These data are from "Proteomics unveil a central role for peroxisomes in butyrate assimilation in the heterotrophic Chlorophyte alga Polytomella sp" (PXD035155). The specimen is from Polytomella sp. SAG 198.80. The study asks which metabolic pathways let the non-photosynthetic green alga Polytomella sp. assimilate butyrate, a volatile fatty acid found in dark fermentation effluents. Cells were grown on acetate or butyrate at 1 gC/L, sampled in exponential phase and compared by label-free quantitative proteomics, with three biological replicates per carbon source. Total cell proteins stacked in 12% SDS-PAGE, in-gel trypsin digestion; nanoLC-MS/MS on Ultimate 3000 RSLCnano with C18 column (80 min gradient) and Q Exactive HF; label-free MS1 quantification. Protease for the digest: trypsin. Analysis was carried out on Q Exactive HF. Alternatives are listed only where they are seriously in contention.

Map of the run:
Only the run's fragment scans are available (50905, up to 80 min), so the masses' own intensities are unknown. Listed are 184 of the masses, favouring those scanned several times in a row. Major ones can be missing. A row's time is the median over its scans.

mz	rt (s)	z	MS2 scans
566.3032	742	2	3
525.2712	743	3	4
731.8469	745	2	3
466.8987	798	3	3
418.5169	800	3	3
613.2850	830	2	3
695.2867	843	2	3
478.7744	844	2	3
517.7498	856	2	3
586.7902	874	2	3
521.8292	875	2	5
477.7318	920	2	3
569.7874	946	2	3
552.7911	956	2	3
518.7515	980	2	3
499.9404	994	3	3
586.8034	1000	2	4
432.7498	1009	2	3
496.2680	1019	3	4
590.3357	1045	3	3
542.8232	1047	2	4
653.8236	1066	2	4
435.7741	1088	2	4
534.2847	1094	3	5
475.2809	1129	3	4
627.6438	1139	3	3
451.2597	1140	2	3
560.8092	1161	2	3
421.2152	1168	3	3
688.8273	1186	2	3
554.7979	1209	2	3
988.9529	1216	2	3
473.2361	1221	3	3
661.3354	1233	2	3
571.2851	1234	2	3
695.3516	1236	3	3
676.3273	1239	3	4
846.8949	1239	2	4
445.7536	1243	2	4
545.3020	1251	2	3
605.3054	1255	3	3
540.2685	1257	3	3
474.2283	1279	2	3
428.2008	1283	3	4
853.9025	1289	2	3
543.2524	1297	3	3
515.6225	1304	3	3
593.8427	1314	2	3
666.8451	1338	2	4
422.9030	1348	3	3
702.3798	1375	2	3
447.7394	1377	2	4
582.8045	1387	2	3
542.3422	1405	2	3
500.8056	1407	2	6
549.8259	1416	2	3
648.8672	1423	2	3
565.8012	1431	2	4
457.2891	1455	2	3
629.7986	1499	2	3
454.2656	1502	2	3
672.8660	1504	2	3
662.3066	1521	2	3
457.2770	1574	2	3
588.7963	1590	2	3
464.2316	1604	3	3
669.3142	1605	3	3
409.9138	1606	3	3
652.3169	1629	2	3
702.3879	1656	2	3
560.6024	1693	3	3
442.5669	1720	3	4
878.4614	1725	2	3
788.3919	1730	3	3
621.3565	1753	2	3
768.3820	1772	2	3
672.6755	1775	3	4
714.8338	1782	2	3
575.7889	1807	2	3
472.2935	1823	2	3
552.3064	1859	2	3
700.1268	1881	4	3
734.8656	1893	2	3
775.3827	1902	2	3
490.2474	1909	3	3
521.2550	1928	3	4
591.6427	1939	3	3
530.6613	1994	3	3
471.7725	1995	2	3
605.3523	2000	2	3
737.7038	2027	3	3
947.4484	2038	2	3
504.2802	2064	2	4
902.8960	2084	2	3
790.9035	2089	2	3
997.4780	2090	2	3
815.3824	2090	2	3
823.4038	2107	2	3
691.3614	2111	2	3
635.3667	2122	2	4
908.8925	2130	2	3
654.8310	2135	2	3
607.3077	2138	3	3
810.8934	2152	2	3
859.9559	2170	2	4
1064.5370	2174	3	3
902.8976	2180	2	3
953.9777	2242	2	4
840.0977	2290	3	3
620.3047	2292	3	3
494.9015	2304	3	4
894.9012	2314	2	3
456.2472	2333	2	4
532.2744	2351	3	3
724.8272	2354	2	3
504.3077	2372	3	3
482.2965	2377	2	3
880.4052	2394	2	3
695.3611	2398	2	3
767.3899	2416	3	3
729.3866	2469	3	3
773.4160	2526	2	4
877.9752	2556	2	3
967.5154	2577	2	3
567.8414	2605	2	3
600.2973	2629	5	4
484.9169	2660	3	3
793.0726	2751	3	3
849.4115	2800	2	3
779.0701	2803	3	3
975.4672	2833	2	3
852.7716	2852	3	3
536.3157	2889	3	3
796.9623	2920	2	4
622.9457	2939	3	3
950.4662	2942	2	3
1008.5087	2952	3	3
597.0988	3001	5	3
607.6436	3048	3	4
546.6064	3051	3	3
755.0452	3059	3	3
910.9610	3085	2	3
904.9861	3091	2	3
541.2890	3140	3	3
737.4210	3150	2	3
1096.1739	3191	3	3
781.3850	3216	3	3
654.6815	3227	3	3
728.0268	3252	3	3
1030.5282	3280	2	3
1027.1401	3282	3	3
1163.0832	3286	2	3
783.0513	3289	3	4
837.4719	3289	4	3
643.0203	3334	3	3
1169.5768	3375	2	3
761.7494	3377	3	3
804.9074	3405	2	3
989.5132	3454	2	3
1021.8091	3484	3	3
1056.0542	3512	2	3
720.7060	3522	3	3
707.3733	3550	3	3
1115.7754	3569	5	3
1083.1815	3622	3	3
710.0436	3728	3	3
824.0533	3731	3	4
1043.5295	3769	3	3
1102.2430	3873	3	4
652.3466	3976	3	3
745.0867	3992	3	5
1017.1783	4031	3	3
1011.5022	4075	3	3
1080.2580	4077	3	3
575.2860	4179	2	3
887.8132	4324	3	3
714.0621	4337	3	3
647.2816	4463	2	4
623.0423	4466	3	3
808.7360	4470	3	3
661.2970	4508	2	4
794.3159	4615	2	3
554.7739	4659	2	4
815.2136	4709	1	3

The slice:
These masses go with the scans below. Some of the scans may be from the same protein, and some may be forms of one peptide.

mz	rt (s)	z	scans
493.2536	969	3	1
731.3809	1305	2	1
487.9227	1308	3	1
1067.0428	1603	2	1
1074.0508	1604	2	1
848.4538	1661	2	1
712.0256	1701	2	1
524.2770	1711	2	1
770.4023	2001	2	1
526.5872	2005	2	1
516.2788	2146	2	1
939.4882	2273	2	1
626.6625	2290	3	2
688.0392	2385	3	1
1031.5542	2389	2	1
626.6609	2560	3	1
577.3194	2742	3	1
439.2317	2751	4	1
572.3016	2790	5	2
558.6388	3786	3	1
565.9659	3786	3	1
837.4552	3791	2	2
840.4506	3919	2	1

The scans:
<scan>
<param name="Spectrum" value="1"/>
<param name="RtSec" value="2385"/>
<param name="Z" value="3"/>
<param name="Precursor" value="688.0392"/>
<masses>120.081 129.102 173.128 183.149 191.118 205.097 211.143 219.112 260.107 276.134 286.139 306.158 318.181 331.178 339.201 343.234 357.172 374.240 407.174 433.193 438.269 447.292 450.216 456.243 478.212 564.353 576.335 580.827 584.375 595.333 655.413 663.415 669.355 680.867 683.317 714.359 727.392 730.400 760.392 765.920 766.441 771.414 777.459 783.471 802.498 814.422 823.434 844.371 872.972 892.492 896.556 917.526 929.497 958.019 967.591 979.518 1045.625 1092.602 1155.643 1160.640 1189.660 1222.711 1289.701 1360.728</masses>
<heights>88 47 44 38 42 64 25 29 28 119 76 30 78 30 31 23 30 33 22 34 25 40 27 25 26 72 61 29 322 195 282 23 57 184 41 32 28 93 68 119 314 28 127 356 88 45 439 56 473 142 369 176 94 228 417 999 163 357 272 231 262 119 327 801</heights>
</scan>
Candidate: FGLVDAVAEDKDLLETAKK
Probability correct: 99%
Source protein: 3-hydroxyacyl-CoA dehydrogenase (PPAR00522_LOCUS4198, A0A7S0UTE4, Polytomella parva)
Fragment matches:
| m/z | ion |
|---|---|
| 120.081 | imm F |
| 129.102 | y1-H2O |
| 205.097 | b2 |
| 286.139 | VDA internal |
| 318.181 | b3 |
| 447.292 | y4 |
| 576.335 | y5 |
| 580.827 | y10(2+) |
| 680.867 | y12(2+) |
| 730.400 | y13(2+) |
| 765.920 | y14(2+) |
| 802.498 | y7 |
| 814.422 | y15-H2O(2+) |
| 823.434 | y15(2+) |
| 872.972 | y16(2+) |
| 917.526 | y8 |
| 929.497 | y17(2+) |
| 958.019 | y18(2+) |
| 1045.625 | y9 |
| 1160.640 | y10 |
| 1289.701 | y11 |
| 1360.728 | y12 |
Looks chimeric with: AFGMAIQAPLAGVK, 2+, precursor 687.39. Ions: b2 219.112, b3 276.134, y4 374.240, b4 407.174, b5 478.212, y6 584.375, y7 655.413, y8 783.471, y9 896.556, y10 967.591

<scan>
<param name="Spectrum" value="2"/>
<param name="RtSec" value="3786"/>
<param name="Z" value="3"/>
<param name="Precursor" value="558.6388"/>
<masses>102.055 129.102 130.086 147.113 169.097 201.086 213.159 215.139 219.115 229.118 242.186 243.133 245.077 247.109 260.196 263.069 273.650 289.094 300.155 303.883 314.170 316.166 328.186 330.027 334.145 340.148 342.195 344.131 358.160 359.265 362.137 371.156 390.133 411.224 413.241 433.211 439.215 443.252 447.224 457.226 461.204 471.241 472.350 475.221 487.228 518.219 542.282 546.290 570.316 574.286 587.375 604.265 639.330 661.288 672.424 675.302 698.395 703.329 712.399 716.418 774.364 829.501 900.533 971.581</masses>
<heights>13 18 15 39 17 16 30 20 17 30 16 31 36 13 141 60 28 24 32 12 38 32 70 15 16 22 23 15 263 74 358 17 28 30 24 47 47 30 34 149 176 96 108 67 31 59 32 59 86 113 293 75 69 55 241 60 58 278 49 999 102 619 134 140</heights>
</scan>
Candidate: VDM(ox)VIEAALEDLVLK
Probability correct: 99%
Source protein: 3-hydroxyacyl-CoA dehydrogenase (PPAR00522_LOCUS4198, A0A7S0UTE4, Polytomella parva)
Fragment matches:
| m/z | ion |
|---|---|
| 102.055 | imm E |
| 129.102 | y1-H2O |
| 130.086 | y1-NH3 |
| 147.113 | y1 |
| 201.086 | EA internal |
| 213.159 | VI internal |
| 215.139 | IE-CO internal |
| 219.115 | M(ox)V-CO internal |
| 229.118 | DL internal |
| 242.186 | y2-H2O |
| 243.133 | IE internal |
| 245.077 | ED internal |
| 247.109 | M(ox)V internal |
| 260.196 | y2 |
| 263.069 | DM(ox) internal |
| 314.170 | IEA internal |
| 328.186 | DLV internal |
| 334.145 | a3 |
| 340.148 | LED-H2O internal |
| 344.131 | b3-H2O |
| 358.160 | LED internal |
| 359.265 | y3 |
| 362.137 | b3 |
| 413.241 | VIEA internal |
| 433.211 | a4 |
| 457.226 | EDLV internal |
| 461.204 | b4 |
| 471.241 | LEDL internal |
| 472.350 | y4 |
| 475.221 | DM(ox)VI internal |
| 574.286 | b5 |
| 587.375 | y5 |
| 639.330 | b6-CH4SO |
| 698.395 | y6-H2O |
| 703.329 | b6 |
| 716.418 | y6 |
| 774.364 | b7 |
| 829.501 | y7 |
| 900.533 | y8 |
| 971.581 | y9 |

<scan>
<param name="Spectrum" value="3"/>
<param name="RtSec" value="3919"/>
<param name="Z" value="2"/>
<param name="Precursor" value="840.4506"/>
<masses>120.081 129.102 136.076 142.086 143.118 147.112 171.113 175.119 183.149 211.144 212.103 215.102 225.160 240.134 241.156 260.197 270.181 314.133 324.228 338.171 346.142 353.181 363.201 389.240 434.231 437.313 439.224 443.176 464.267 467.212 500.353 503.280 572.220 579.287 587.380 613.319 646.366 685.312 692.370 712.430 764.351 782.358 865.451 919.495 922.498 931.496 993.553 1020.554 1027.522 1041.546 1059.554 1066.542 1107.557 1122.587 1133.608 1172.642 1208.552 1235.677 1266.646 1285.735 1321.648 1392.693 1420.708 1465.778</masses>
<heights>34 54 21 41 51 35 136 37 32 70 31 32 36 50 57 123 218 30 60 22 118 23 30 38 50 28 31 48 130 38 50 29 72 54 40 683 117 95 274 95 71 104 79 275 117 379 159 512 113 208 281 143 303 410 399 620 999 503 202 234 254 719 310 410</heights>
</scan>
Against scan 2, this peptide measures about 5.99 Da heavier. Recurring here: scan 2's y1, y2 and y5.
Candidate: VDMVIEAALEDLVLK and a sodium ion in place of a proton (+21.982 Da), position not fixed by the fragments
Probability correct: 90%
Source protein: 3-hydroxyacyl-CoA dehydrogenase (PPAR00522_LOCUS4198, A0A7S0UTE4, Polytomella parva)
Fragment matches:
| m/z | ion |
|---|---|
| 129.102 | y1-H2O |
| 147.112 | y1 |
| 215.102 | b2 |
| 260.197 | y2 |
| 346.142 | b3 |
| 587.380 | y5 |
| 993.553 | y9 |
| 1122.587 | y10 |
| 1208.552 | b11 |
| 1235.677 | y11 |
| 1321.648 | b12 |
| 1392.693 | a13 |
| 1420.708 | b13 |
| 1465.778 | y13 |

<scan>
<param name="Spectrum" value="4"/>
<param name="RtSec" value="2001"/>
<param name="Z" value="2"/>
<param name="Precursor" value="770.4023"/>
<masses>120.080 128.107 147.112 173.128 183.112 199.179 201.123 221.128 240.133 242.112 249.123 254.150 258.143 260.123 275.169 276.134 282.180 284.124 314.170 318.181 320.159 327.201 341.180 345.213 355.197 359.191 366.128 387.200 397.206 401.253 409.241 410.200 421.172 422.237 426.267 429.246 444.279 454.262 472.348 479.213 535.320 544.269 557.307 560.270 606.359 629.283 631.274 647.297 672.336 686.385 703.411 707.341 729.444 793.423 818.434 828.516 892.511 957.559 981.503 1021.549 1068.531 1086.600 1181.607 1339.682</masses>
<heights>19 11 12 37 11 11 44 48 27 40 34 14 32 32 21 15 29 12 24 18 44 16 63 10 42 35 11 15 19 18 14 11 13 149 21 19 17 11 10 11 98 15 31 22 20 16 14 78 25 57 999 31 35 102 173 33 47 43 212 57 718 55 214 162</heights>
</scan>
Candidate: VTGTLSYDPALFQK
Probability correct: 99%
Source protein: 3-hydroxyacyl-CoA dehydrogenase (PPAR00522_LOCUS4198, A0A7S0UTE4, Polytomella parva)
Fragment matches:
| m/z | ion |
|---|---|
| 120.080 | imm F |
| 147.112 | y1 |
| 173.128 | a2 |
| 183.112 | b2-H2O |
| 201.123 | b2 |
| 240.133 | b3-H2O |
| 242.112 | TGT-H2O internal |
| 258.143 | b3 |
| 260.123 | TGT internal |
| 275.169 | y2 |
| 276.134 | FQ internal |
| 282.180 | PAL internal |
| 284.124 | DPA internal |
| 341.180 | b4-H2O |
| 359.191 | b4 |
| 366.128 | SYD internal |
| 397.206 | DPAL internal |
| 422.237 | y3 |
| 429.246 | PALF internal |
| 454.262 | b5-H2O |
| 479.213 | LSYD internal |
| 535.320 | y4 |
| 557.307 | PALFQ internal |
| 606.359 | y5 |
| 686.385 | y6-NH3 |
| 703.411 | y6 |
| 818.434 | y7 |
| 981.503 | y8 |
| 1068.531 | y9 |
| 1181.607 | y10 |
| 1339.682 | y12 |
Looks chimeric with: TFAAEEVSSM(ox)VLIK, 2+, precursor 770.90. Ions: b2 249.123, b3 320.159, y4 472.348, y8 892.511, y9 1021.549

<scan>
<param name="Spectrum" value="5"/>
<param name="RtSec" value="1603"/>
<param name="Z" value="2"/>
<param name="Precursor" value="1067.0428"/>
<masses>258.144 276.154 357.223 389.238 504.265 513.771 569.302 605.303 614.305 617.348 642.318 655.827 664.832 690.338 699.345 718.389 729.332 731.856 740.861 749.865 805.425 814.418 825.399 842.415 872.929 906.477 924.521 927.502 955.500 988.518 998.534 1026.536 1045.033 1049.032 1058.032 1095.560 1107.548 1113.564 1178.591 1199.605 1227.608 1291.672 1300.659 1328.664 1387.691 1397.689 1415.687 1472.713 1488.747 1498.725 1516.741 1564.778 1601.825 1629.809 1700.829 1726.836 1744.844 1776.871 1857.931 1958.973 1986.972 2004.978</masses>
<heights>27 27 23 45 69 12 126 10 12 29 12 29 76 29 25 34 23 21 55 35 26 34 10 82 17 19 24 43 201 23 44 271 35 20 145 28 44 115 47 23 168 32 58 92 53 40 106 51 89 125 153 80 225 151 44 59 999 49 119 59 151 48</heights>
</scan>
Candidate: VTRPDC(cam)ILASNTSTIDIEK
Probability correct: 99%
Source protein: 3-hydroxyacyl-CoA dehydrogenase (PPAR00522_LOCUS4198, A0A7S0UTE4, Polytomella parva)
Fragment matches:
| m/z | ion |
|---|---|
| 258.144 | y2-H2O |
| 276.154 | y2 |
| 357.223 | b3 |
| 389.238 | y3 |
| 504.265 | y4 |
| 513.771 | b9(2+) |
| 569.302 | b5 |
| 605.303 | b11-H2O(2+) |
| 614.305 | b11(2+) |
| 617.348 | y5 |
| 655.827 | b12-H2O(2+) |
| 664.832 | b12(2+) |
| 699.345 | b13-H2O(2+) |
| 718.389 | y6 |
| 729.332 | b6 |
| 749.865 | b14-H2O(2+) |
| 805.425 | y7 |
| 814.418 | a7 |
| 842.415 | b7 |
| 872.929 | b16(2+) |
| 906.477 | y8 |
| 927.502 | a8 |
| 955.500 | b8 |
| 1026.536 | b9 |
| 1058.032 | prec-H2O(2+) |
| 1095.560 | b10-H2O |
| 1107.548 | y10 |
| 1113.564 | b10 |
| 1178.591 | y11 |
| 1227.608 | b11 |
| 1291.672 | y12 |
| 1300.659 | a12 |
| 1328.664 | b12 |
| 1387.691 | a13 |
| 1397.689 | b13-H2O |
| 1415.687 | b13 |
| 1488.747 | a14 |
| 1498.725 | b14-H2O |
| 1516.741 | b14 |
| 1564.778 | y14 |
| 1601.825 | a15 |
| 1629.809 | b15 |
| 1726.836 | b16-H2O |
| 1744.844 | b16 |
| 1776.871 | y16 |
| 1857.931 | b17 |
| 1958.973 | a18 |
| 1986.972 | b18 |

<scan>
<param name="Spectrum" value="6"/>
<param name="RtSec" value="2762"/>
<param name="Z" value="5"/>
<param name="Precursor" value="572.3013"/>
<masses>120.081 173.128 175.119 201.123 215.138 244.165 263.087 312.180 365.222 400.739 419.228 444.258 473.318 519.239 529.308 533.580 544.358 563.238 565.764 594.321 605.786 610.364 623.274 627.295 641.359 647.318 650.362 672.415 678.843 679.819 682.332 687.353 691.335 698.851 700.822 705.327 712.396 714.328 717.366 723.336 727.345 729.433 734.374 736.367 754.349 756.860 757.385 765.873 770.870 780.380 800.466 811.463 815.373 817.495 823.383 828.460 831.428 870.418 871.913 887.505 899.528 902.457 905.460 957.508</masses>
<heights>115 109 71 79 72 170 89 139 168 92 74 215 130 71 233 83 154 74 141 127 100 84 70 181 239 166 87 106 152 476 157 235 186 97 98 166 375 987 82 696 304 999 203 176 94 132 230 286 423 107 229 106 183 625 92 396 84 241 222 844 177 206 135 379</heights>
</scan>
Candidate: M(ox)PGLAHPHLC(cam)LDSILEGISAGGAAGLKR
Probability correct: 90%
Source protein: 3-hydroxyacyl-CoA dehydrogenase (PPAR00522_LOCUS4198, A0A7S0UTE4, Polytomella parva)
Fragment matches:
| m/z | ion |
|---|---|
| 173.128 | SI-CO internal |
| 175.119 | y1 |
| 201.123 | SI internal |
| 365.222 | y8(2+) |
| 400.739 | y9(2+) |
| 444.258 | y10(2+) |
| 473.318 | y4 |
| 529.308 | y12(2+) |
| 544.358 | y5 |
| 565.764 | b10(2+) |
| 672.415 | y7 |
| 679.819 | b12(2+) |
| 714.328 | b13-H2O(2+) |
| 723.336 | b13(2+) |
| 729.433 | y8 |
| 770.870 | b14-H2O(2+) |
| 800.466 | y9 |
| 887.505 | y10 |

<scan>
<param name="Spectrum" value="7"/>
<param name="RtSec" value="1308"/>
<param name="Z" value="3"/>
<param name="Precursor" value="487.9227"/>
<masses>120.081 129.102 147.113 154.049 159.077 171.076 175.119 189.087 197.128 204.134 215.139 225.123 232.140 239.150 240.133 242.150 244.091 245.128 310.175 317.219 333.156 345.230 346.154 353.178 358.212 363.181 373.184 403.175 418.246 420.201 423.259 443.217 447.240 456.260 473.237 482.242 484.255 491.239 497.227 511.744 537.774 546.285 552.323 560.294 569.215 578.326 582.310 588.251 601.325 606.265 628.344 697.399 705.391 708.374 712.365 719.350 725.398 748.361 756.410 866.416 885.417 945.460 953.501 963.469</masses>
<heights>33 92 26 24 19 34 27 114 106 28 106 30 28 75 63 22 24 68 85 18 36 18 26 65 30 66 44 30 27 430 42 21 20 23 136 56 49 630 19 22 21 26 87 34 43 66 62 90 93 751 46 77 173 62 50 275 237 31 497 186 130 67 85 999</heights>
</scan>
Candidate: EIQKPFLDAGMGR
Probability correct: 99%
Source protein: 3-hydroxyacyl-CoA dehydrogenase (PPAR00522_LOCUS4198, A0A7S0UTE4, Polytomella parva)
Fragment matches:
| m/z | ion |
|---|---|
| 120.081 | imm F |
| 175.119 | y1 |
| 215.139 | a2 |
| 225.123 | b2-H2O |
| 232.140 | y2 |
| 242.150 | IQ internal |
| 244.091 | DAG internal |
| 245.128 | PF internal |
| 346.154 | y3-NH3 |
| 353.178 | b3-H2O |
| 358.212 | PFL internal |
| 363.181 | y3 |
| 403.175 | y4-NH3 |
| 420.201 | y4 |
| 473.237 | y9-H2O(2+) |
| 482.242 | y9(2+) |
| 491.239 | y5 |
| 537.774 | y10-NH3(2+) |
| 546.285 | y10(2+) |
| 578.326 | b5-H2O |
| 588.251 | y6-H2O |
| 606.265 | y6 |
| 719.350 | y7 |
| 725.398 | b6-H2O |
| 866.416 | y8 |
| 945.460 | y9-H2O |
| 953.501 | b8-H2O |
| 963.469 | y9 |

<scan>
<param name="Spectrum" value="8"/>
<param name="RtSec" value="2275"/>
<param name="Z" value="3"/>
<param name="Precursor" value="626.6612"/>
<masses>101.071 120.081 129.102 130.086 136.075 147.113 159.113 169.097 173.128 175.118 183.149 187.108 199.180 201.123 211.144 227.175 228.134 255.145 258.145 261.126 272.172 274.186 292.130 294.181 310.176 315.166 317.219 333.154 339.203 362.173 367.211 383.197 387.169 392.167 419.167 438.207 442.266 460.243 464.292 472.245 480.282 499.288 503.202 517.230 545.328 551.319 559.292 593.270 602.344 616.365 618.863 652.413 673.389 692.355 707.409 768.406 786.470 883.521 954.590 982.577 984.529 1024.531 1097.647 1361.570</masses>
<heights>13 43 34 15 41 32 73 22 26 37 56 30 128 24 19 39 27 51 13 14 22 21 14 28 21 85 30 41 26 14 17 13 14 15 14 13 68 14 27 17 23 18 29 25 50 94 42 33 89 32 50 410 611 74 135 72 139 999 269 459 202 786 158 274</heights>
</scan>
Candidate: SVQMIM(ox)TSTPIGAVEGLK
Probability correct: 95%
Source protein: 3-hydroxyacyl-CoA dehydrogenase (PPAR00522_LOCUS4198, A0A7S0UTE4, Polytomella parva)
Fragment matches:
| m/z | ion |
|---|---|
| 101.071 | imm Q |
| 129.102 | y1-H2O |
| 130.086 | y1-NH3 |
| 147.113 | y1 |
| 159.113 | y3(2+) |
| 169.097 | b2-H2O |
| 187.108 | b2 |
| 228.134 | GAV internal |
| 315.166 | b3 |
| 317.219 | y3 |
| 339.203 | PIGA internal |
| 362.173 | IM(ox)T internal |
| 392.167 | MIM(ox) internal |
| 442.266 | y9(2+) |
| 545.328 | y5 |
| 559.292 | b5 |
| 616.365 | y6 |
| 673.389 | y7 |
| 786.470 | y8 |
| 883.521 | y9 |

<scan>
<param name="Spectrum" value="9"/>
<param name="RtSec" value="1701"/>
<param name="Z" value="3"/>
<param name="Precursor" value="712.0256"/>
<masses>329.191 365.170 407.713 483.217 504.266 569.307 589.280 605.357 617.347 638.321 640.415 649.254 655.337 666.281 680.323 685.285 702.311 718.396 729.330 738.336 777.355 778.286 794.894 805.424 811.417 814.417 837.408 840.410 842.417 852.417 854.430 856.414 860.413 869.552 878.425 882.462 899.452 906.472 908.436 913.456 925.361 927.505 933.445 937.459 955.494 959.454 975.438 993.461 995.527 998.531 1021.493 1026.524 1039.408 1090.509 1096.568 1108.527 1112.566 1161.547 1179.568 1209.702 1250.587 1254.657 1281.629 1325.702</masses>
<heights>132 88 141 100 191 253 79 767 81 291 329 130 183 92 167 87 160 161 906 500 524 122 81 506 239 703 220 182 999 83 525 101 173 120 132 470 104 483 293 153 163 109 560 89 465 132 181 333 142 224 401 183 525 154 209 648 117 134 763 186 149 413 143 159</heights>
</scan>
Against scan 5, the neutral mass is about 0.98 Da heavier. Recurring here: that scan's b7, b8, b9, y4, y5, y6, y7 and y8. Shifted by that mass: scan 5's y10 to 1108.527, y11 to 1179.568.
Candidate: VTRPDC(cam)ILASN(deam)TSTIDIEK
Probability correct: 99%
Source protein: 3-hydroxyacyl-CoA dehydrogenase (PPAR00522_LOCUS4198, A0A7S0UTE4, Polytomella parva)
Fragment matches:
| m/z | ion |
|---|---|
| 365.170 | b6(2+) |
| 504.266 | y4 |
| 569.307 | b5 |
| 617.347 | y5 |
| 638.321 | y12-NH3(2+) |
| 718.396 | y6 |
| 729.330 | b6 |
| 805.424 | y7 |
| 814.417 | a7 |
| 842.417 | b7 |
| 906.472 | y8 |
| 927.505 | a8 |
| 955.494 | b8 |
| 1021.493 | y9 |
| 1026.524 | b9 |
| 1090.509 | y10-H2O |
| 1108.527 | y10 |
| 1161.547 | y11-H2O |
| 1179.568 | y11 |

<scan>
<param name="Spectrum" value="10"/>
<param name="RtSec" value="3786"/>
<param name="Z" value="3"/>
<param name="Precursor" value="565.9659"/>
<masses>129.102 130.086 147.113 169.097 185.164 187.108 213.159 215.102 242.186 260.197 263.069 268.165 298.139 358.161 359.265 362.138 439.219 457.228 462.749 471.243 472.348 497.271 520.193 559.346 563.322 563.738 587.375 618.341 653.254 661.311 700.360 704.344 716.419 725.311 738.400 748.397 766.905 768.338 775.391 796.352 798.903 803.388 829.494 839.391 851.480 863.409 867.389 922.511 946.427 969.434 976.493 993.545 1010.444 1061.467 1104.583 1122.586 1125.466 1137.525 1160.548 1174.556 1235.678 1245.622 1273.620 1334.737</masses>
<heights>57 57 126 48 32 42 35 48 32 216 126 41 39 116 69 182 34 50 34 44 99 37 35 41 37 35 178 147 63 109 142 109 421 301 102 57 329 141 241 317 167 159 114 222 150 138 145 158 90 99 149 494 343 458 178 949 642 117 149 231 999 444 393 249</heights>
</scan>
Relative to scan 3, the neutral mass is about 15.99 Da heavier. Recurring here: that scan's b2, y1, y2, y5, y10 and y11. Moved by the same mass: that scan's b3 to 362.138.
Candidate: VDM(ox)VIEAALEDLVLK + a sodium ion in place of a proton (+21.982 Da) (site open)
Probability correct: 90%
Source protein: 3-hydroxyacyl-CoA dehydrogenase (PPAR00522_LOCUS4198, A0A7S0UTE4, Polytomella parva)
Fragment matches:
| m/z | ion |
|---|---|
| 129.102 | y1-H2O |
| 130.086 | y1-NH3 |
| 147.113 | y1 |
| 185.164 | VI-CO internal |
| 187.108 | a2 |
| 213.159 | VI internal |
| 215.102 | b2 |
| 242.186 | y2-H2O |
| 260.197 | y2 |
| 263.069 | DM(ox) internal |
| 298.139 | b3-CH4SO |
| 358.161 | LED internal |
| 359.265 | y3 |
| 362.138 | b3 |
| 457.228 | EDLV internal |
| 471.243 | LEDL internal |
| 472.348 | y4 |
| 587.375 | y5 |
| 618.341 | y11(2+) |
| 661.311 | b6-CH4SO |
| 716.419 | y6 |
| 725.311 | b6 |
| 796.352 | b7 |
| 798.903 | y14(2+) |
| 803.388 | b8-CH4SO |
| 829.494 | y7 |
| 839.391 | a8 |
| 867.389 | b8 |
| 1104.583 | y10-H2O |
| 1122.586 | y10 |
| 1160.548 | b11-CH4SO |
| 1235.678 | y11 |
| 1273.620 | b12-CH4SO |
| 1334.737 | y12 |

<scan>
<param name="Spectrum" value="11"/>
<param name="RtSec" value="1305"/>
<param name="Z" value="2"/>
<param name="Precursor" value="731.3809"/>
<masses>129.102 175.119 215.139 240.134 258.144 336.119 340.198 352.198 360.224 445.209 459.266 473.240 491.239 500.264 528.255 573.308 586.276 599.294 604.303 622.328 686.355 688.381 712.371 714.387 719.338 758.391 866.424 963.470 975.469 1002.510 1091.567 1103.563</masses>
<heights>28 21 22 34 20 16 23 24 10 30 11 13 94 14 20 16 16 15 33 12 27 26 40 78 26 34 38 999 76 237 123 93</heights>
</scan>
The same neutral mass as scan 7, in a different charge state and at about the same time. Recurring here: that scan's y1, y5, y8 and y9.
Candidate: EIQKPFLDAGMGR
Probability correct: 99%
Source protein: 3-hydroxyacyl-CoA dehydrogenase (PPAR00522_LOCUS4198, A0A7S0UTE4, Polytomella parva)
Fragment matches:
| m/z | ion |
|---|---|
| 175.119 | y1 |
| 215.139 | a2 |
| 473.240 | PFLD internal |
| 491.239 | y5 |
| 866.424 | y8 |
| 963.470 | y9 |
| 1091.567 | y10 |

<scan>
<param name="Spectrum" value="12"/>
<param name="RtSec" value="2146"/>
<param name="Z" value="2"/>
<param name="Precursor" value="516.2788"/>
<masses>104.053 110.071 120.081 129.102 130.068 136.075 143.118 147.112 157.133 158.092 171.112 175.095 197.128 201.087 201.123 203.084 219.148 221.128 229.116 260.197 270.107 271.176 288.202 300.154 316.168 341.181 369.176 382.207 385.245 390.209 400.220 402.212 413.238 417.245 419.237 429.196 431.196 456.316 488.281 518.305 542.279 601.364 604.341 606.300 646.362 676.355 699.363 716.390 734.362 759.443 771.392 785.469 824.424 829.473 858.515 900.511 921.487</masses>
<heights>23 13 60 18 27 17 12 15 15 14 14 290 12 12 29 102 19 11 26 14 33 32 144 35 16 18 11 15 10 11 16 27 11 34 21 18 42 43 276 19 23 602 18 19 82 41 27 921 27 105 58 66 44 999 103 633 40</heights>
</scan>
Candidate: MALDIAELR
Probability correct: 99%
Source protein: 3-hydroxyacyl-CoA dehydrogenase (PPAR00522_LOCUS4198, A0A7S0UTE4, Polytomella parva)
Fragment matches:
| m/z | ion |
|---|---|
| 104.053 | imm M |
| 158.092 | y1-NH3 |
| 201.087 | AE internal |
| 201.123 | LD-CO internal |
| 203.084 | b2 |
| 229.116 | LD internal |
| 271.176 | y2-NH3 |
| 288.202 | y2 |
| 300.154 | ALD internal |
| 316.168 | b3 |
| 400.220 | y3-NH3 |
| 413.238 | ALDI internal |
| 417.245 | y3 |
| 429.196 | DIAE internal |
| 431.196 | b4 |
| 488.281 | y4 |
| 601.364 | y5 |
| 699.363 | y6-NH3 |
| 716.390 | y6 |
| 829.473 | y7 |
| 900.511 | y8 |
Looks chimeric with: AVVIQVPFR, 2+, precursor 514.81. Ions: b2 171.112, y3 419.237, y4 518.305, y5 646.362, y6 759.443, y7 858.515

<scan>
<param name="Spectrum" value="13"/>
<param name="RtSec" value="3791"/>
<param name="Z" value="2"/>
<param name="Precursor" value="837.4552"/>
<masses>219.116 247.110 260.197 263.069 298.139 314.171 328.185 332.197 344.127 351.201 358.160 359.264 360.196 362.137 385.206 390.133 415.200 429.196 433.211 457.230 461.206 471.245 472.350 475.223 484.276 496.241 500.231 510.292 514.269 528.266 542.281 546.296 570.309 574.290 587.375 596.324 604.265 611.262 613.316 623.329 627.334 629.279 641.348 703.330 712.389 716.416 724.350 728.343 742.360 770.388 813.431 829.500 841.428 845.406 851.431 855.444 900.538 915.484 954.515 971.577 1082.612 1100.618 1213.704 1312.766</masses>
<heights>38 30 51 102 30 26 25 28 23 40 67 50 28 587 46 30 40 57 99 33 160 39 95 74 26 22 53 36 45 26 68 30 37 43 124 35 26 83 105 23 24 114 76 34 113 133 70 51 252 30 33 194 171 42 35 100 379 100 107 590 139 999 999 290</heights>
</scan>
Same neutral mass as scan 2, in a different charge state and at about the same time. The peaks in common include scan 2's y2, y3, y4, y5, y6, y7, y8 and y9.
Candidate: VDM(ox)VIEAALEDLVLK
Probability correct: 99%
Source protein: 3-hydroxyacyl-CoA dehydrogenase (PPAR00522_LOCUS4198, A0A7S0UTE4, Polytomella parva)
Fragment matches:
| m/z | ion |
|---|---|
| 219.116 | M(ox)V-CO internal |
| 247.110 | M(ox)V internal |
| 260.197 | y2 |
| 263.069 | DM(ox) internal |
| 298.139 | b3-CH4SO |
| 314.171 | IEA internal |
| 328.185 | DLV internal |
| 344.127 | b3-H2O |
| 358.160 | LED internal |
| 359.264 | y3 |
| 360.196 | M(ox)VI internal |
| 362.137 | b3 |
| 385.206 | IEAA internal |
| 429.196 | ALED internal |
| 433.211 | a4 |
| 457.230 | EDLV internal |
| 461.206 | b4 |
| 471.245 | LEDL internal |
| 472.350 | y4 |
| 475.223 | DM(ox)VI internal |
| 510.292 | b5-CH4SO |
| 546.296 | a5 |
| 574.290 | b5 |
| 587.375 | y5 |
| 703.330 | b6 |
| 716.416 | y6 |
| 829.500 | y7 |
| 845.406 | b8 |
| 900.538 | y8 |
| 971.577 | y9 |
| 1082.612 | y10-H2O |
| 1100.618 | y10 |
| 1213.704 | y11 |
| 1312.766 | y12 |

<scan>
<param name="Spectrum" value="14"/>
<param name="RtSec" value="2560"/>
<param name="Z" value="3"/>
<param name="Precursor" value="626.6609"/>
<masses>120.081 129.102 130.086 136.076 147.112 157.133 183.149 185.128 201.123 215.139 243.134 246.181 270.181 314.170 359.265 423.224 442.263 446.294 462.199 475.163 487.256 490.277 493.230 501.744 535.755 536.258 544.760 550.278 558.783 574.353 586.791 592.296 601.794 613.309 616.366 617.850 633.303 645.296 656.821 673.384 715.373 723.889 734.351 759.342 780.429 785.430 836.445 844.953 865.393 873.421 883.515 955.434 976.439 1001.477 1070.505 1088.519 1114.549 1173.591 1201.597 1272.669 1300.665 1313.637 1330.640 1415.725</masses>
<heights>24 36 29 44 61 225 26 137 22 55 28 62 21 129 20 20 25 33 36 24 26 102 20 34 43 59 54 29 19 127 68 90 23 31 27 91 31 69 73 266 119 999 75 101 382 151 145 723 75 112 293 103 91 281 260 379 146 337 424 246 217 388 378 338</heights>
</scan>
Same precursor as scan 8, but 5 min later. A modification may sit on another residue here, which would move the fragments between the two sites. Shared peaks include scan 8's y1, y6, y7, y9 and y9(2+).
Candidate: SVQM(ox)IMTSTPIGAVEGLK
Probability correct: 80%
Also possible: SVQMIM(ox)TSTPIGAVEGLK, probability 5%
Positional isomers that this scan does not fully resolve.
Source protein: 3-hydroxyacyl-CoA dehydrogenase (PPAR00522_LOCUS4198, A0A7S0UTE4, Polytomella parva)
Fragment matches, taking the likeliest candidate:
| m/z | ion |
|---|---|
| 129.102 | y1-H2O |
| 130.086 | y1-NH3 |
| 147.112 | y1 |
| 442.263 | y9(2+) |
| 462.199 | b4 |
| 616.366 | y6 |
| 673.384 | y7 |
| 883.515 | y9 |

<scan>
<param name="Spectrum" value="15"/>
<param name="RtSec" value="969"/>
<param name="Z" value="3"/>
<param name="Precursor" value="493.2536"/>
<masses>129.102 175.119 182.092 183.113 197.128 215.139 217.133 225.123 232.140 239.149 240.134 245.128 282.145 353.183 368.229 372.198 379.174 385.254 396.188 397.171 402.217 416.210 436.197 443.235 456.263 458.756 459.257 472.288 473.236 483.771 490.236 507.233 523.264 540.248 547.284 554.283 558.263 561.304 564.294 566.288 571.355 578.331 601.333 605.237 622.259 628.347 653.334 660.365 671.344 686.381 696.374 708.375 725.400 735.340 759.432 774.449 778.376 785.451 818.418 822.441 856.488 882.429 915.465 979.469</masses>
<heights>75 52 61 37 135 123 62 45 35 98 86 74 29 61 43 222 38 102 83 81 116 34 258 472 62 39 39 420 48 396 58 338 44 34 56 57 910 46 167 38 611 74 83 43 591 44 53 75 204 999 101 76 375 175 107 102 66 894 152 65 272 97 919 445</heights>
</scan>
Against scan 11, this peptide measures about 15.99 Da heavier. The peaks in common include scan 11's y1. Shifted by that mass: that scan's y5 to 507.233, y9 to 979.469.
Candidate: EIQKPFLDAGM(ox)GR
Probability correct: 99%
Source protein: 3-hydroxyacyl-CoA dehydrogenase (PPAR00522_LOCUS4198, A0A7S0UTE4, Polytomella parva)
Fragment matches:
| m/z | ion |
|---|---|
| 175.119 | y1 |
| 215.139 | a2 |
| 225.123 | b2-H2O |
| 232.140 | y2 |
| 353.183 | b3-H2O |
| 372.198 | y4-CH4SO |
| 379.174 | y3 |
| 436.197 | y4 |
| 443.235 | y5-CH4SO |
| 473.236 | PFLD internal |
| 490.236 | y9(2+) |
| 507.233 | y5 |
| 554.283 | y10(2+) |
| 558.263 | y6-CH4SO |
| 578.331 | b5-H2O |
| 605.237 | y6-NH3 |
| 622.259 | y6 |
| 671.344 | y7-CH4SO |
| 725.400 | b6-H2O |
| 735.340 | y7 |
| 818.418 | y8-CH4SO |
| 856.488 | b7 |
| 915.465 | y9-CH4SO |
| 979.469 | y9 |

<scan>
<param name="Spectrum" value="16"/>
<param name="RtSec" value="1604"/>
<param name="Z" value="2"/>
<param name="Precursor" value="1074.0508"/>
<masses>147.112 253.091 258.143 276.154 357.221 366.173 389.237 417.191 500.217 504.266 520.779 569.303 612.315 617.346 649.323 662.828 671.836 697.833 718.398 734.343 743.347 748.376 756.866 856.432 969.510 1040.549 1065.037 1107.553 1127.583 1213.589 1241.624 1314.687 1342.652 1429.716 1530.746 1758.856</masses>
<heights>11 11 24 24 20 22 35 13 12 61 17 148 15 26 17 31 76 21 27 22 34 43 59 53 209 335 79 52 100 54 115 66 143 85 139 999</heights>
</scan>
Compared with scan 5, the neutral mass is about 14.02 Da heavier. Recurring here: that scan's b3, b5, y2, y3, y4, y5, y6 and y10. Shifted by that mass, divided by the ion's charge: that scan's b6 to 743.347, b7 to 856.432, b8 to 969.510, b9 to 1040.549, b9(2+) to 520.779.
Candidate: VTRPDC(pam)ILASNTSTIDIEK
Probability correct: 90%
Source protein: 3-hydroxyacyl-CoA dehydrogenase (PPAR00522_LOCUS4198, A0A7S0UTE4, Polytomella parva)
Fragment matches:
| m/z | ion |
|---|---|
| 147.112 | y1 |
| 258.143 | y2-H2O |
| 276.154 | y2 |
| 357.221 | b3 |
| 389.237 | y3 |
| 500.217 | PDC(pam)I internal |
| 504.266 | y4 |
| 520.779 | b9(2+) |
| 569.303 | b5 |
| 612.315 | b11-H2O(2+) |
| 617.346 | y5 |
| 662.828 | b12-H2O(2+) |
| 671.836 | b12(2+) |
| 718.398 | y6 |
| 743.347 | b6 |
| 756.866 | b14-H2O(2+) |
| 856.432 | b7 |
| 969.510 | b8 |
| 1040.549 | b9 |
| 1065.037 | prec-H2O(2+) |
| 1107.553 | y10 |
| 1127.583 | b10 |
| 1241.624 | b11 |
| 1342.652 | b12 |
| 1429.716 | b13 |
| 1530.746 | b14 |
| 1758.856 | b16 |

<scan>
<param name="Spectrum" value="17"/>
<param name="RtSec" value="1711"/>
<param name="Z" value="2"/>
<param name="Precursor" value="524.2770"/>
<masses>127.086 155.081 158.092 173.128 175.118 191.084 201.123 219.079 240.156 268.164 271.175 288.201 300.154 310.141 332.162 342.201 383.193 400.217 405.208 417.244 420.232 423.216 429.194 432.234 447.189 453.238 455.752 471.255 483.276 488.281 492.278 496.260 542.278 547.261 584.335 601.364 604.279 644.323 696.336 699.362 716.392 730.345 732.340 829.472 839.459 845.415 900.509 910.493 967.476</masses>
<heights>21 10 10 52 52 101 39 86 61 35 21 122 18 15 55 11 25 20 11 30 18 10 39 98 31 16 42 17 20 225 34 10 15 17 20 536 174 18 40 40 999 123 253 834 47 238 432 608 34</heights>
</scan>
Compared with scan 12, the neutral mass is about 16.00 Da heavier. Recurring here: scan 12's y2, y3, y4, y5, y6, y7 and y8. Moved by the same mass: that scan's b2 to 219.079, b3 to 332.162, b4 to 447.189.
Candidate: M(ox)ALDIAELR
Probability correct: 99%
Source protein: 3-hydroxyacyl-CoA dehydrogenase (PPAR00522_LOCUS4198, A0A7S0UTE4, Polytomella parva)
Fragment matches:
| m/z | ion |
|---|---|
| 155.081 | b2-CH4SO |
| 158.092 | y1-NH3 |
| 175.118 | y1 |
| 191.084 | a2 |
| 219.079 | b2 |
| 268.164 | b3-CH4SO |
| 271.175 | y2-NH3 |
| 288.201 | y2 |
| 300.154 | ALD internal |
| 332.162 | b3 |
| 342.201 | LDI internal |
| 383.193 | b4-CH4SO |
| 400.217 | y3-NH3 |
| 417.244 | y3 |
| 429.194 | DIAE internal |
| 447.189 | b4 |
| 471.255 | y4-NH3 |
| 488.281 | y4 |
| 492.278 | prec-CH4SO(2+) |
| 584.335 | y5-NH3 |
| 601.364 | y5 |
| 699.362 | y6-NH3 |
| 716.392 | y6 |
| 829.472 | y7 |
| 900.509 | y8 |

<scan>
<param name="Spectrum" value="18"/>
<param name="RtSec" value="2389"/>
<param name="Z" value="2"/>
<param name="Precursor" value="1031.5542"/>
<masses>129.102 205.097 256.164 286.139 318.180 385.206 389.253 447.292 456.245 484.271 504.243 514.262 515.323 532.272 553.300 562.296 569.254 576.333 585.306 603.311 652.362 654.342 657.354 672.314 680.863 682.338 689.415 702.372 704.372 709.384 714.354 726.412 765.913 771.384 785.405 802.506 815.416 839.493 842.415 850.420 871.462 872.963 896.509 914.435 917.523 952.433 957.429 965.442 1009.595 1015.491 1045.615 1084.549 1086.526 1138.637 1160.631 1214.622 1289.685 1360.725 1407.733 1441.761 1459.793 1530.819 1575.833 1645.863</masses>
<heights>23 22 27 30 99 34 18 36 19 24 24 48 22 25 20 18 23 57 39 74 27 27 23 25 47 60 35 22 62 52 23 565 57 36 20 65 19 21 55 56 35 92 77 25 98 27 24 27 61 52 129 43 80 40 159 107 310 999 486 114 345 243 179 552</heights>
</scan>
The same neutral mass as scan 1, in a different charge state and at about the same time. The peaks in common include that scan's y8, y9, y10, y11, y12, y12(2+), y14(2+) and y16(2+).
Candidate: FGLVDAVAEDKDLLETAKK
Probability correct: 99%
Source protein: 3-hydroxyacyl-CoA dehydrogenase (PPAR00522_LOCUS4198, A0A7S0UTE4, Polytomella parva)
Fragment matches:
| m/z | ion |
|---|---|
| 129.102 | y1-H2O |
| 205.097 | b2 |
| 286.139 | VDA internal |
| 318.180 | b3 |
| 385.206 | GLVD internal |
| 447.292 | y4 |
| 514.262 | b5-H2O |
| 532.272 | b5 |
| 576.333 | y5 |
| 585.306 | b6-H2O |
| 603.311 | b6 |
| 680.863 | y12(2+) |
| 689.415 | y6 |
| 702.372 | b7 |
| 765.913 | y14(2+) |
| 802.506 | y7 |
| 850.420 | b16-NH3(2+) |
| 872.963 | y16(2+) |
| 917.523 | y8 |
| 1045.615 | y9 |
| 1160.631 | y10 |
| 1289.685 | y11 |
| 1360.725 | y12 |
| 1441.761 | y13-H2O |
| 1459.793 | y13 |
| 1530.819 | y14 |
| 1645.863 | y15 |

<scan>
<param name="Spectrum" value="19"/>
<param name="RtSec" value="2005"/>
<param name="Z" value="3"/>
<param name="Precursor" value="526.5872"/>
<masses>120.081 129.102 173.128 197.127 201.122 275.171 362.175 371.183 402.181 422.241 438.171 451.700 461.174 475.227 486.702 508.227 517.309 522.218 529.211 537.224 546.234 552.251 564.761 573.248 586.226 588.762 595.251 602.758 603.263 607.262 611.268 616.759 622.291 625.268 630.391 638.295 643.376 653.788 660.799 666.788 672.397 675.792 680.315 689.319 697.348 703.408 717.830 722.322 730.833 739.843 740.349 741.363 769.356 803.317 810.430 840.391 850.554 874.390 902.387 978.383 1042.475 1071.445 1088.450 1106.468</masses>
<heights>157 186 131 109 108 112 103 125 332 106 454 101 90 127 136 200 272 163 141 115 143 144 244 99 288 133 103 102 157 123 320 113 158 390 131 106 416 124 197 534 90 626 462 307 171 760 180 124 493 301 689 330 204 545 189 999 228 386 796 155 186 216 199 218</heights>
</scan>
Against scan 4, this peptide measures about 37.95 Da heavier. Shared peaks include scan 4's b2, y2, y3 and y6. Moved by the same mass: that scan's y9 to 1106.468.
Candidate: VTGTLSYDPALFQK with a calcium ion in place of two protons (+37.947 Da); the site is not settled
Probability correct: 90%
Source protein: 3-hydroxyacyl-CoA dehydrogenase (PPAR00522_LOCUS4198, A0A7S0UTE4, Polytomella parva)
Fragment matches:
| m/z | ion |
|---|---|
| 120.081 | imm F |
| 129.102 | y1-H2O |
| 173.128 | a2 |
| 201.122 | b2 |
| 275.171 | y2 |
| 422.241 | y3 |
| 517.309 | y4-H2O |
| 660.799 | y11(2+) |
| 680.315 | y12-H2O(2+) |
| 689.319 | y12(2+) |
| 703.408 | y6 |
| 730.833 | y13-H2O(2+) |
| 739.843 | y13(2+) |
| 1106.468 | y9 |

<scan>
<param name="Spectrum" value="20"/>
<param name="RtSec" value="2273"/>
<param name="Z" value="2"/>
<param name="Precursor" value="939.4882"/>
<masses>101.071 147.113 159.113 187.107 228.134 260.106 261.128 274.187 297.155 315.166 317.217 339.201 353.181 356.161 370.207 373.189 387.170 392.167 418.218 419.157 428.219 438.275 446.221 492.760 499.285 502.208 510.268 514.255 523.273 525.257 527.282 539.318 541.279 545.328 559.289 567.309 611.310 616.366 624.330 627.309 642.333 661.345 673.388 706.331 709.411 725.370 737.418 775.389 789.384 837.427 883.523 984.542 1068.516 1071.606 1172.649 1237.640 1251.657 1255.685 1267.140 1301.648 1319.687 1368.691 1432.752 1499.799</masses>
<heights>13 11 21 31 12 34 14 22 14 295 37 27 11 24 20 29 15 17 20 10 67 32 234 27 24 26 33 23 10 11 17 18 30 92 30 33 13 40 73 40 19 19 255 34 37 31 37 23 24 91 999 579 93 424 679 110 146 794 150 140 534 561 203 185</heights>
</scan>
The same neutral mass as scan 8, in a different charge state and at about the same time. Recurring here: that scan's b3, b5, y1, y3, y5, y6, y7 and y9.
Candidate: SVQMIM(ox)TSTPIGAVEGLK
Probability correct: 99%
Source protein: 3-hydroxyacyl-CoA dehydrogenase (PPAR00522_LOCUS4198, A0A7S0UTE4, Polytomella parva)
Fragment matches:
| m/z | ion |
|---|---|
| 101.071 | imm Q |
| 147.113 | y1 |
| 159.113 | a2 |
| 187.107 | b2 |
| 228.134 | VQ internal |
| 260.106 | QM internal |
| 261.128 | IM(ox) internal |
| 297.155 | b3-H2O |
| 315.166 | b3 |
| 317.217 | y3 |
| 339.201 | PIGA internal |
| 373.189 | QMI internal |
| 392.167 | MIM(ox) internal |
| 541.279 | b5-H2O |
| 545.328 | y5 |
| 559.289 | b5 |
| 567.309 | PIGAVE internal |
| 616.366 | y6 |
| 673.388 | y7 |
| 706.331 | b6 |
| 837.427 | y16-H2O(2+) |
| 883.523 | y9 |
| 1071.606 | y11 |
| 1172.649 | y12 |
| 1255.685 | y13-CH4SO |
| 1319.687 | y13 |

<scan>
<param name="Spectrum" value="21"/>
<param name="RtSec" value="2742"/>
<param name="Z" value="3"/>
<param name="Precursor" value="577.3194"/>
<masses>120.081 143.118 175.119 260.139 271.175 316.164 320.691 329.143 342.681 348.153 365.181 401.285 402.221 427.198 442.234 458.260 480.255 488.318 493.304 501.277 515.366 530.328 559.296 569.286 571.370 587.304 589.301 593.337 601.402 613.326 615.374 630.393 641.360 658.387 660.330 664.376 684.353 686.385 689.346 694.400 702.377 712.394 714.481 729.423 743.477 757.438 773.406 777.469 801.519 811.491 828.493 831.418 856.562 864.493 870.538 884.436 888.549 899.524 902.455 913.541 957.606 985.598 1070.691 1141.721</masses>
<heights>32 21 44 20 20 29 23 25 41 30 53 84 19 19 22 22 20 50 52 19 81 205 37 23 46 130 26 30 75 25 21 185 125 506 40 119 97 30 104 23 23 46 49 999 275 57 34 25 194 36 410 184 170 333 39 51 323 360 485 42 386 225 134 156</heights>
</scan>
Candidate: TDKLEPFAVAQEIIR
Probability correct: 99%
Source protein: 3-hydroxyacyl-CoA dehydrogenase (PPAR00522_LOCUS4198, A0A7S0UTE4, Polytomella parva)
Fragment matches:
| m/z | ion |
|---|---|
| 120.081 | imm F |
| 175.119 | y1 |
| 271.175 | y2-NH3 |
| 316.164 | PFA internal |
| 320.691 | y5-H2O(2+) |
| 329.143 | AQE internal |
| 342.681 | b6(2+) |
| 401.285 | y3 |
| 458.260 | b4 |
| 530.328 | y4 |
| 569.286 | b5-H2O |
| 587.304 | b5 |
| 641.360 | y5-NH3 |
| 658.387 | y5 |
| 684.353 | b6 |
| 712.394 | y6-NH3 |
| 729.423 | y6 |
| 757.438 | y13(2+) |
| 828.493 | y7 |
| 831.418 | b7 |
| 899.524 | y8 |
| 902.455 | b8 |

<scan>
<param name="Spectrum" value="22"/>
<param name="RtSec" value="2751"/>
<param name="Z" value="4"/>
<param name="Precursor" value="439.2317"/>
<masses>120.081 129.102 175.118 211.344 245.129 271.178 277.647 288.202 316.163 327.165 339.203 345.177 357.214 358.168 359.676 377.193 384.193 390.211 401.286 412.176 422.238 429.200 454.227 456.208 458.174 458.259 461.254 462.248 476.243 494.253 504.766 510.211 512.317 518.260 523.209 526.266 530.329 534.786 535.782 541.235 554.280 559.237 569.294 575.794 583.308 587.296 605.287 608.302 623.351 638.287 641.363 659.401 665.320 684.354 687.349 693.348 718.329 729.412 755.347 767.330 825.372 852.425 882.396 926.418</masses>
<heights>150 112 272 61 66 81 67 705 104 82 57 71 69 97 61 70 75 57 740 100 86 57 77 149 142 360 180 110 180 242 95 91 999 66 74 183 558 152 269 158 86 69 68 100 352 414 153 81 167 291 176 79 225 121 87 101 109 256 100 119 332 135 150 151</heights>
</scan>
Compared with scan 21, this peptide measures about 23.96 Da heavier. The peaks in common include that scan's b4, b5, b6, y1 and y3. Shifted by that mass: scan 21's y4 to 554.280.
Candidate: TDKLEPFAVAQEIIR plus an aluminium ion in place of three protons (+23.958 Da), site not determined
Probability correct: 90%
Source protein: 3-hydroxyacyl-CoA dehydrogenase (PPAR00522_LOCUS4198, A0A7S0UTE4, Polytomella parva)
Fragment matches:
| m/z | ion |
|---|---|
| 120.081 | imm F |
| 175.118 | y1 |
| 271.178 | y2-NH3 |
| 277.647 | y4(2+) |
| 288.202 | y2 |
| 316.163 | PFA internal |
| 327.165 | b3-H2O |
| 345.177 | b3 |
| 357.214 | DKL internal |
| 377.193 | y6(2+) |
| 401.286 | y3 |
| 458.259 | b4 |
| 462.248 | y8(2+) |
| 535.782 | y9(2+) |
| 554.280 | y4 |
| 569.294 | b5-H2O |
| 575.794 | y10-NH3(2+) |
| 587.296 | b5 |
| 665.320 | y5-NH3 |
| 684.354 | b6 |

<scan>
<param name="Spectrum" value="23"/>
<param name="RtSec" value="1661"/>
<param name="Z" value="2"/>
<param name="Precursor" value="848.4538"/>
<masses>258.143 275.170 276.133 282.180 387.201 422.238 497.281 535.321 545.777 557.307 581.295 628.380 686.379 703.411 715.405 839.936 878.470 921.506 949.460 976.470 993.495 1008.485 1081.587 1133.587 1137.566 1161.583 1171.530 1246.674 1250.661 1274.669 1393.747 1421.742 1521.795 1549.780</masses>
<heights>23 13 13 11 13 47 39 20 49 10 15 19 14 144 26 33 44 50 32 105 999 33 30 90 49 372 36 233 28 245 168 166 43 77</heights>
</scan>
Relative to scan 4, the neutral mass is about 156.10 Da heavier. Shared peaks include that scan's y2, y3, y4 and y6.
Candidate: RVTGTLSYDPALFQK
Probability correct: 99%
Source protein: 3-hydroxyacyl-CoA dehydrogenase (PPAR00522_LOCUS4198, A0A7S0UTE4, Polytomella parva)
Fragment matches:
| m/z | ion |
|---|---|
| 258.143 | y2-NH3 |
| 275.170 | y2 |
| 276.133 | FQ internal |
| 282.180 | PAL internal |
| 422.238 | y3 |
| 497.281 | b5-H2O |
| 535.321 | y4 |
| 545.777 | b10(2+) |
| 557.307 | PALFQ internal |
| 581.295 | b11(2+) |
| 628.380 | b6 |
| 686.379 | y6-NH3 |
| 703.411 | y6 |
| 715.405 | b7 |
| 839.936 | prec-NH3(2+) |
| 878.470 | b8 |
| 976.470 | b9-NH3 |
| 993.495 | b9 |
| 1133.587 | a11 |
| 1161.583 | b11 |
| 1246.674 | a12 |
| 1274.669 | b12 |
| 1393.747 | a13 |
| 1421.742 | b13 |
| 1521.795 | y14-H2O |

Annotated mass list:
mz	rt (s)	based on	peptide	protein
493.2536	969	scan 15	EIQKPFLDAGM(ox)GR	3-hydroxyacyl-CoA dehydrogenase (A0A7S0UTE4)
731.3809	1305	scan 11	EIQKPFLDAGMGR	3-hydroxyacyl-CoA dehydrogenase (A0A7S0UTE4)
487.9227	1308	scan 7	EIQKPFLDAGMGR	3-hydroxyacyl-CoA dehydrogenase (A0A7S0UTE4)
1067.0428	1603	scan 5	VTRPDC(cam)ILASNTSTIDIEK	3-hydroxyacyl-CoA dehydrogenase (A0A7S0UTE4)
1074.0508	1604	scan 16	VTRPDC(pam)ILASNTSTIDIEK	3-hydroxyacyl-CoA dehydrogenase (A0A7S0UTE4)
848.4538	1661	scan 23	RVTGTLSYDPALFQK	3-hydroxyacyl-CoA dehydrogenase (A0A7S0UTE4)
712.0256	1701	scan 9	VTRPDC(cam)ILASN(deam)TSTIDIEK	3-hydroxyacyl-CoA dehydrogenase (A0A7S0UTE4)
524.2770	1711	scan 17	M(ox)ALDIAELR	3-hydroxyacyl-CoA dehydrogenase (A0A7S0UTE4)
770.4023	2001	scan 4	VTGTLSYDPALFQK	3-hydroxyacyl-CoA dehydrogenase (A0A7S0UTE4)
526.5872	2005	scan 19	VTGTLSYDPALFQK + a calcium ion in place of two protons (+37.947 Da) (site open)	3-hydroxyacyl-CoA dehydrogenase (A0A7S0UTE4)
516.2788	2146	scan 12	MALDIAELR	3-hydroxyacyl-CoA dehydrogenase (A0A7S0UTE4)
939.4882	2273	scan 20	SVQMIM(ox)TSTPIGAVEGLK	3-hydroxyacyl-CoA dehydrogenase (A0A7S0UTE4)
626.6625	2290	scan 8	SVQMIM(ox)TSTPIGAVEGLK	3-hydroxyacyl-CoA dehydrogenase (A0A7S0UTE4)
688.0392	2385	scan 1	FGLVDAVAEDKDLLETAKK	3-hydroxyacyl-CoA dehydrogenase (A0A7S0UTE4)
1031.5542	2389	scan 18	FGLVDAVAEDKDLLETAKK	3-hydroxyacyl-CoA dehydrogenase (A0A7S0UTE4)
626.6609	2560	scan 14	SVQM(ox)IMTSTPIGAVEGLK (site uncertain)	3-hydroxyacyl-CoA dehydrogenase (A0A7S0UTE4)
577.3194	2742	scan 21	TDKLEPFAVAQEIIR	3-hydroxyacyl-CoA dehydrogenase (A0A7S0UTE4)
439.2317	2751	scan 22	TDKLEPFAVAQEIIR + an aluminium ion in place of three protons (+23.958 Da) (site open)	3-hydroxyacyl-CoA dehydrogenase (A0A7S0UTE4)
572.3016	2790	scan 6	M(ox)PGLAHPHLC(cam)LDSILEGISAGGAAGLKR	3-hydroxyacyl-CoA dehydrogenase (A0A7S0UTE4)
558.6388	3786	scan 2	VDM(ox)VIEAALEDLVLK	3-hydroxyacyl-CoA dehydrogenase (A0A7S0UTE4)
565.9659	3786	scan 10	VDM(ox)VIEAALEDLVLK with a sodium ion in place of a proton (+21.982 Da) (unlocalised)	3-hydroxyacyl-CoA dehydrogenase (A0A7S0UTE4)
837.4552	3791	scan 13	VDM(ox)VIEAALEDLVLK	3-hydroxyacyl-CoA dehydrogenase (A0A7S0UTE4)
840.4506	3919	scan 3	VDMVIEAALEDLVLK with a sodium ion in place of a proton (+21.982 Da); the site is not settled	3-hydroxyacyl-CoA dehydrogenase (A0A7S0UTE4)

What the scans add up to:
- Scans 1, 2, 3, 4, 5, 6, 7, 8, 9, 10, 11, 12, 13, 14, 15, 16, 17, 18, 19, 20, 21, 22 and 23: 10 peptides of 3-hydroxyacyl-CoA dehydrogenase (PPAR00522_LOCUS4198, A0A7S0UTE4, Polytomella parva). These scans cover residues 156-201, 211-225, 235-262, 335-347, 372-401 and 411-429 of its 747 residues.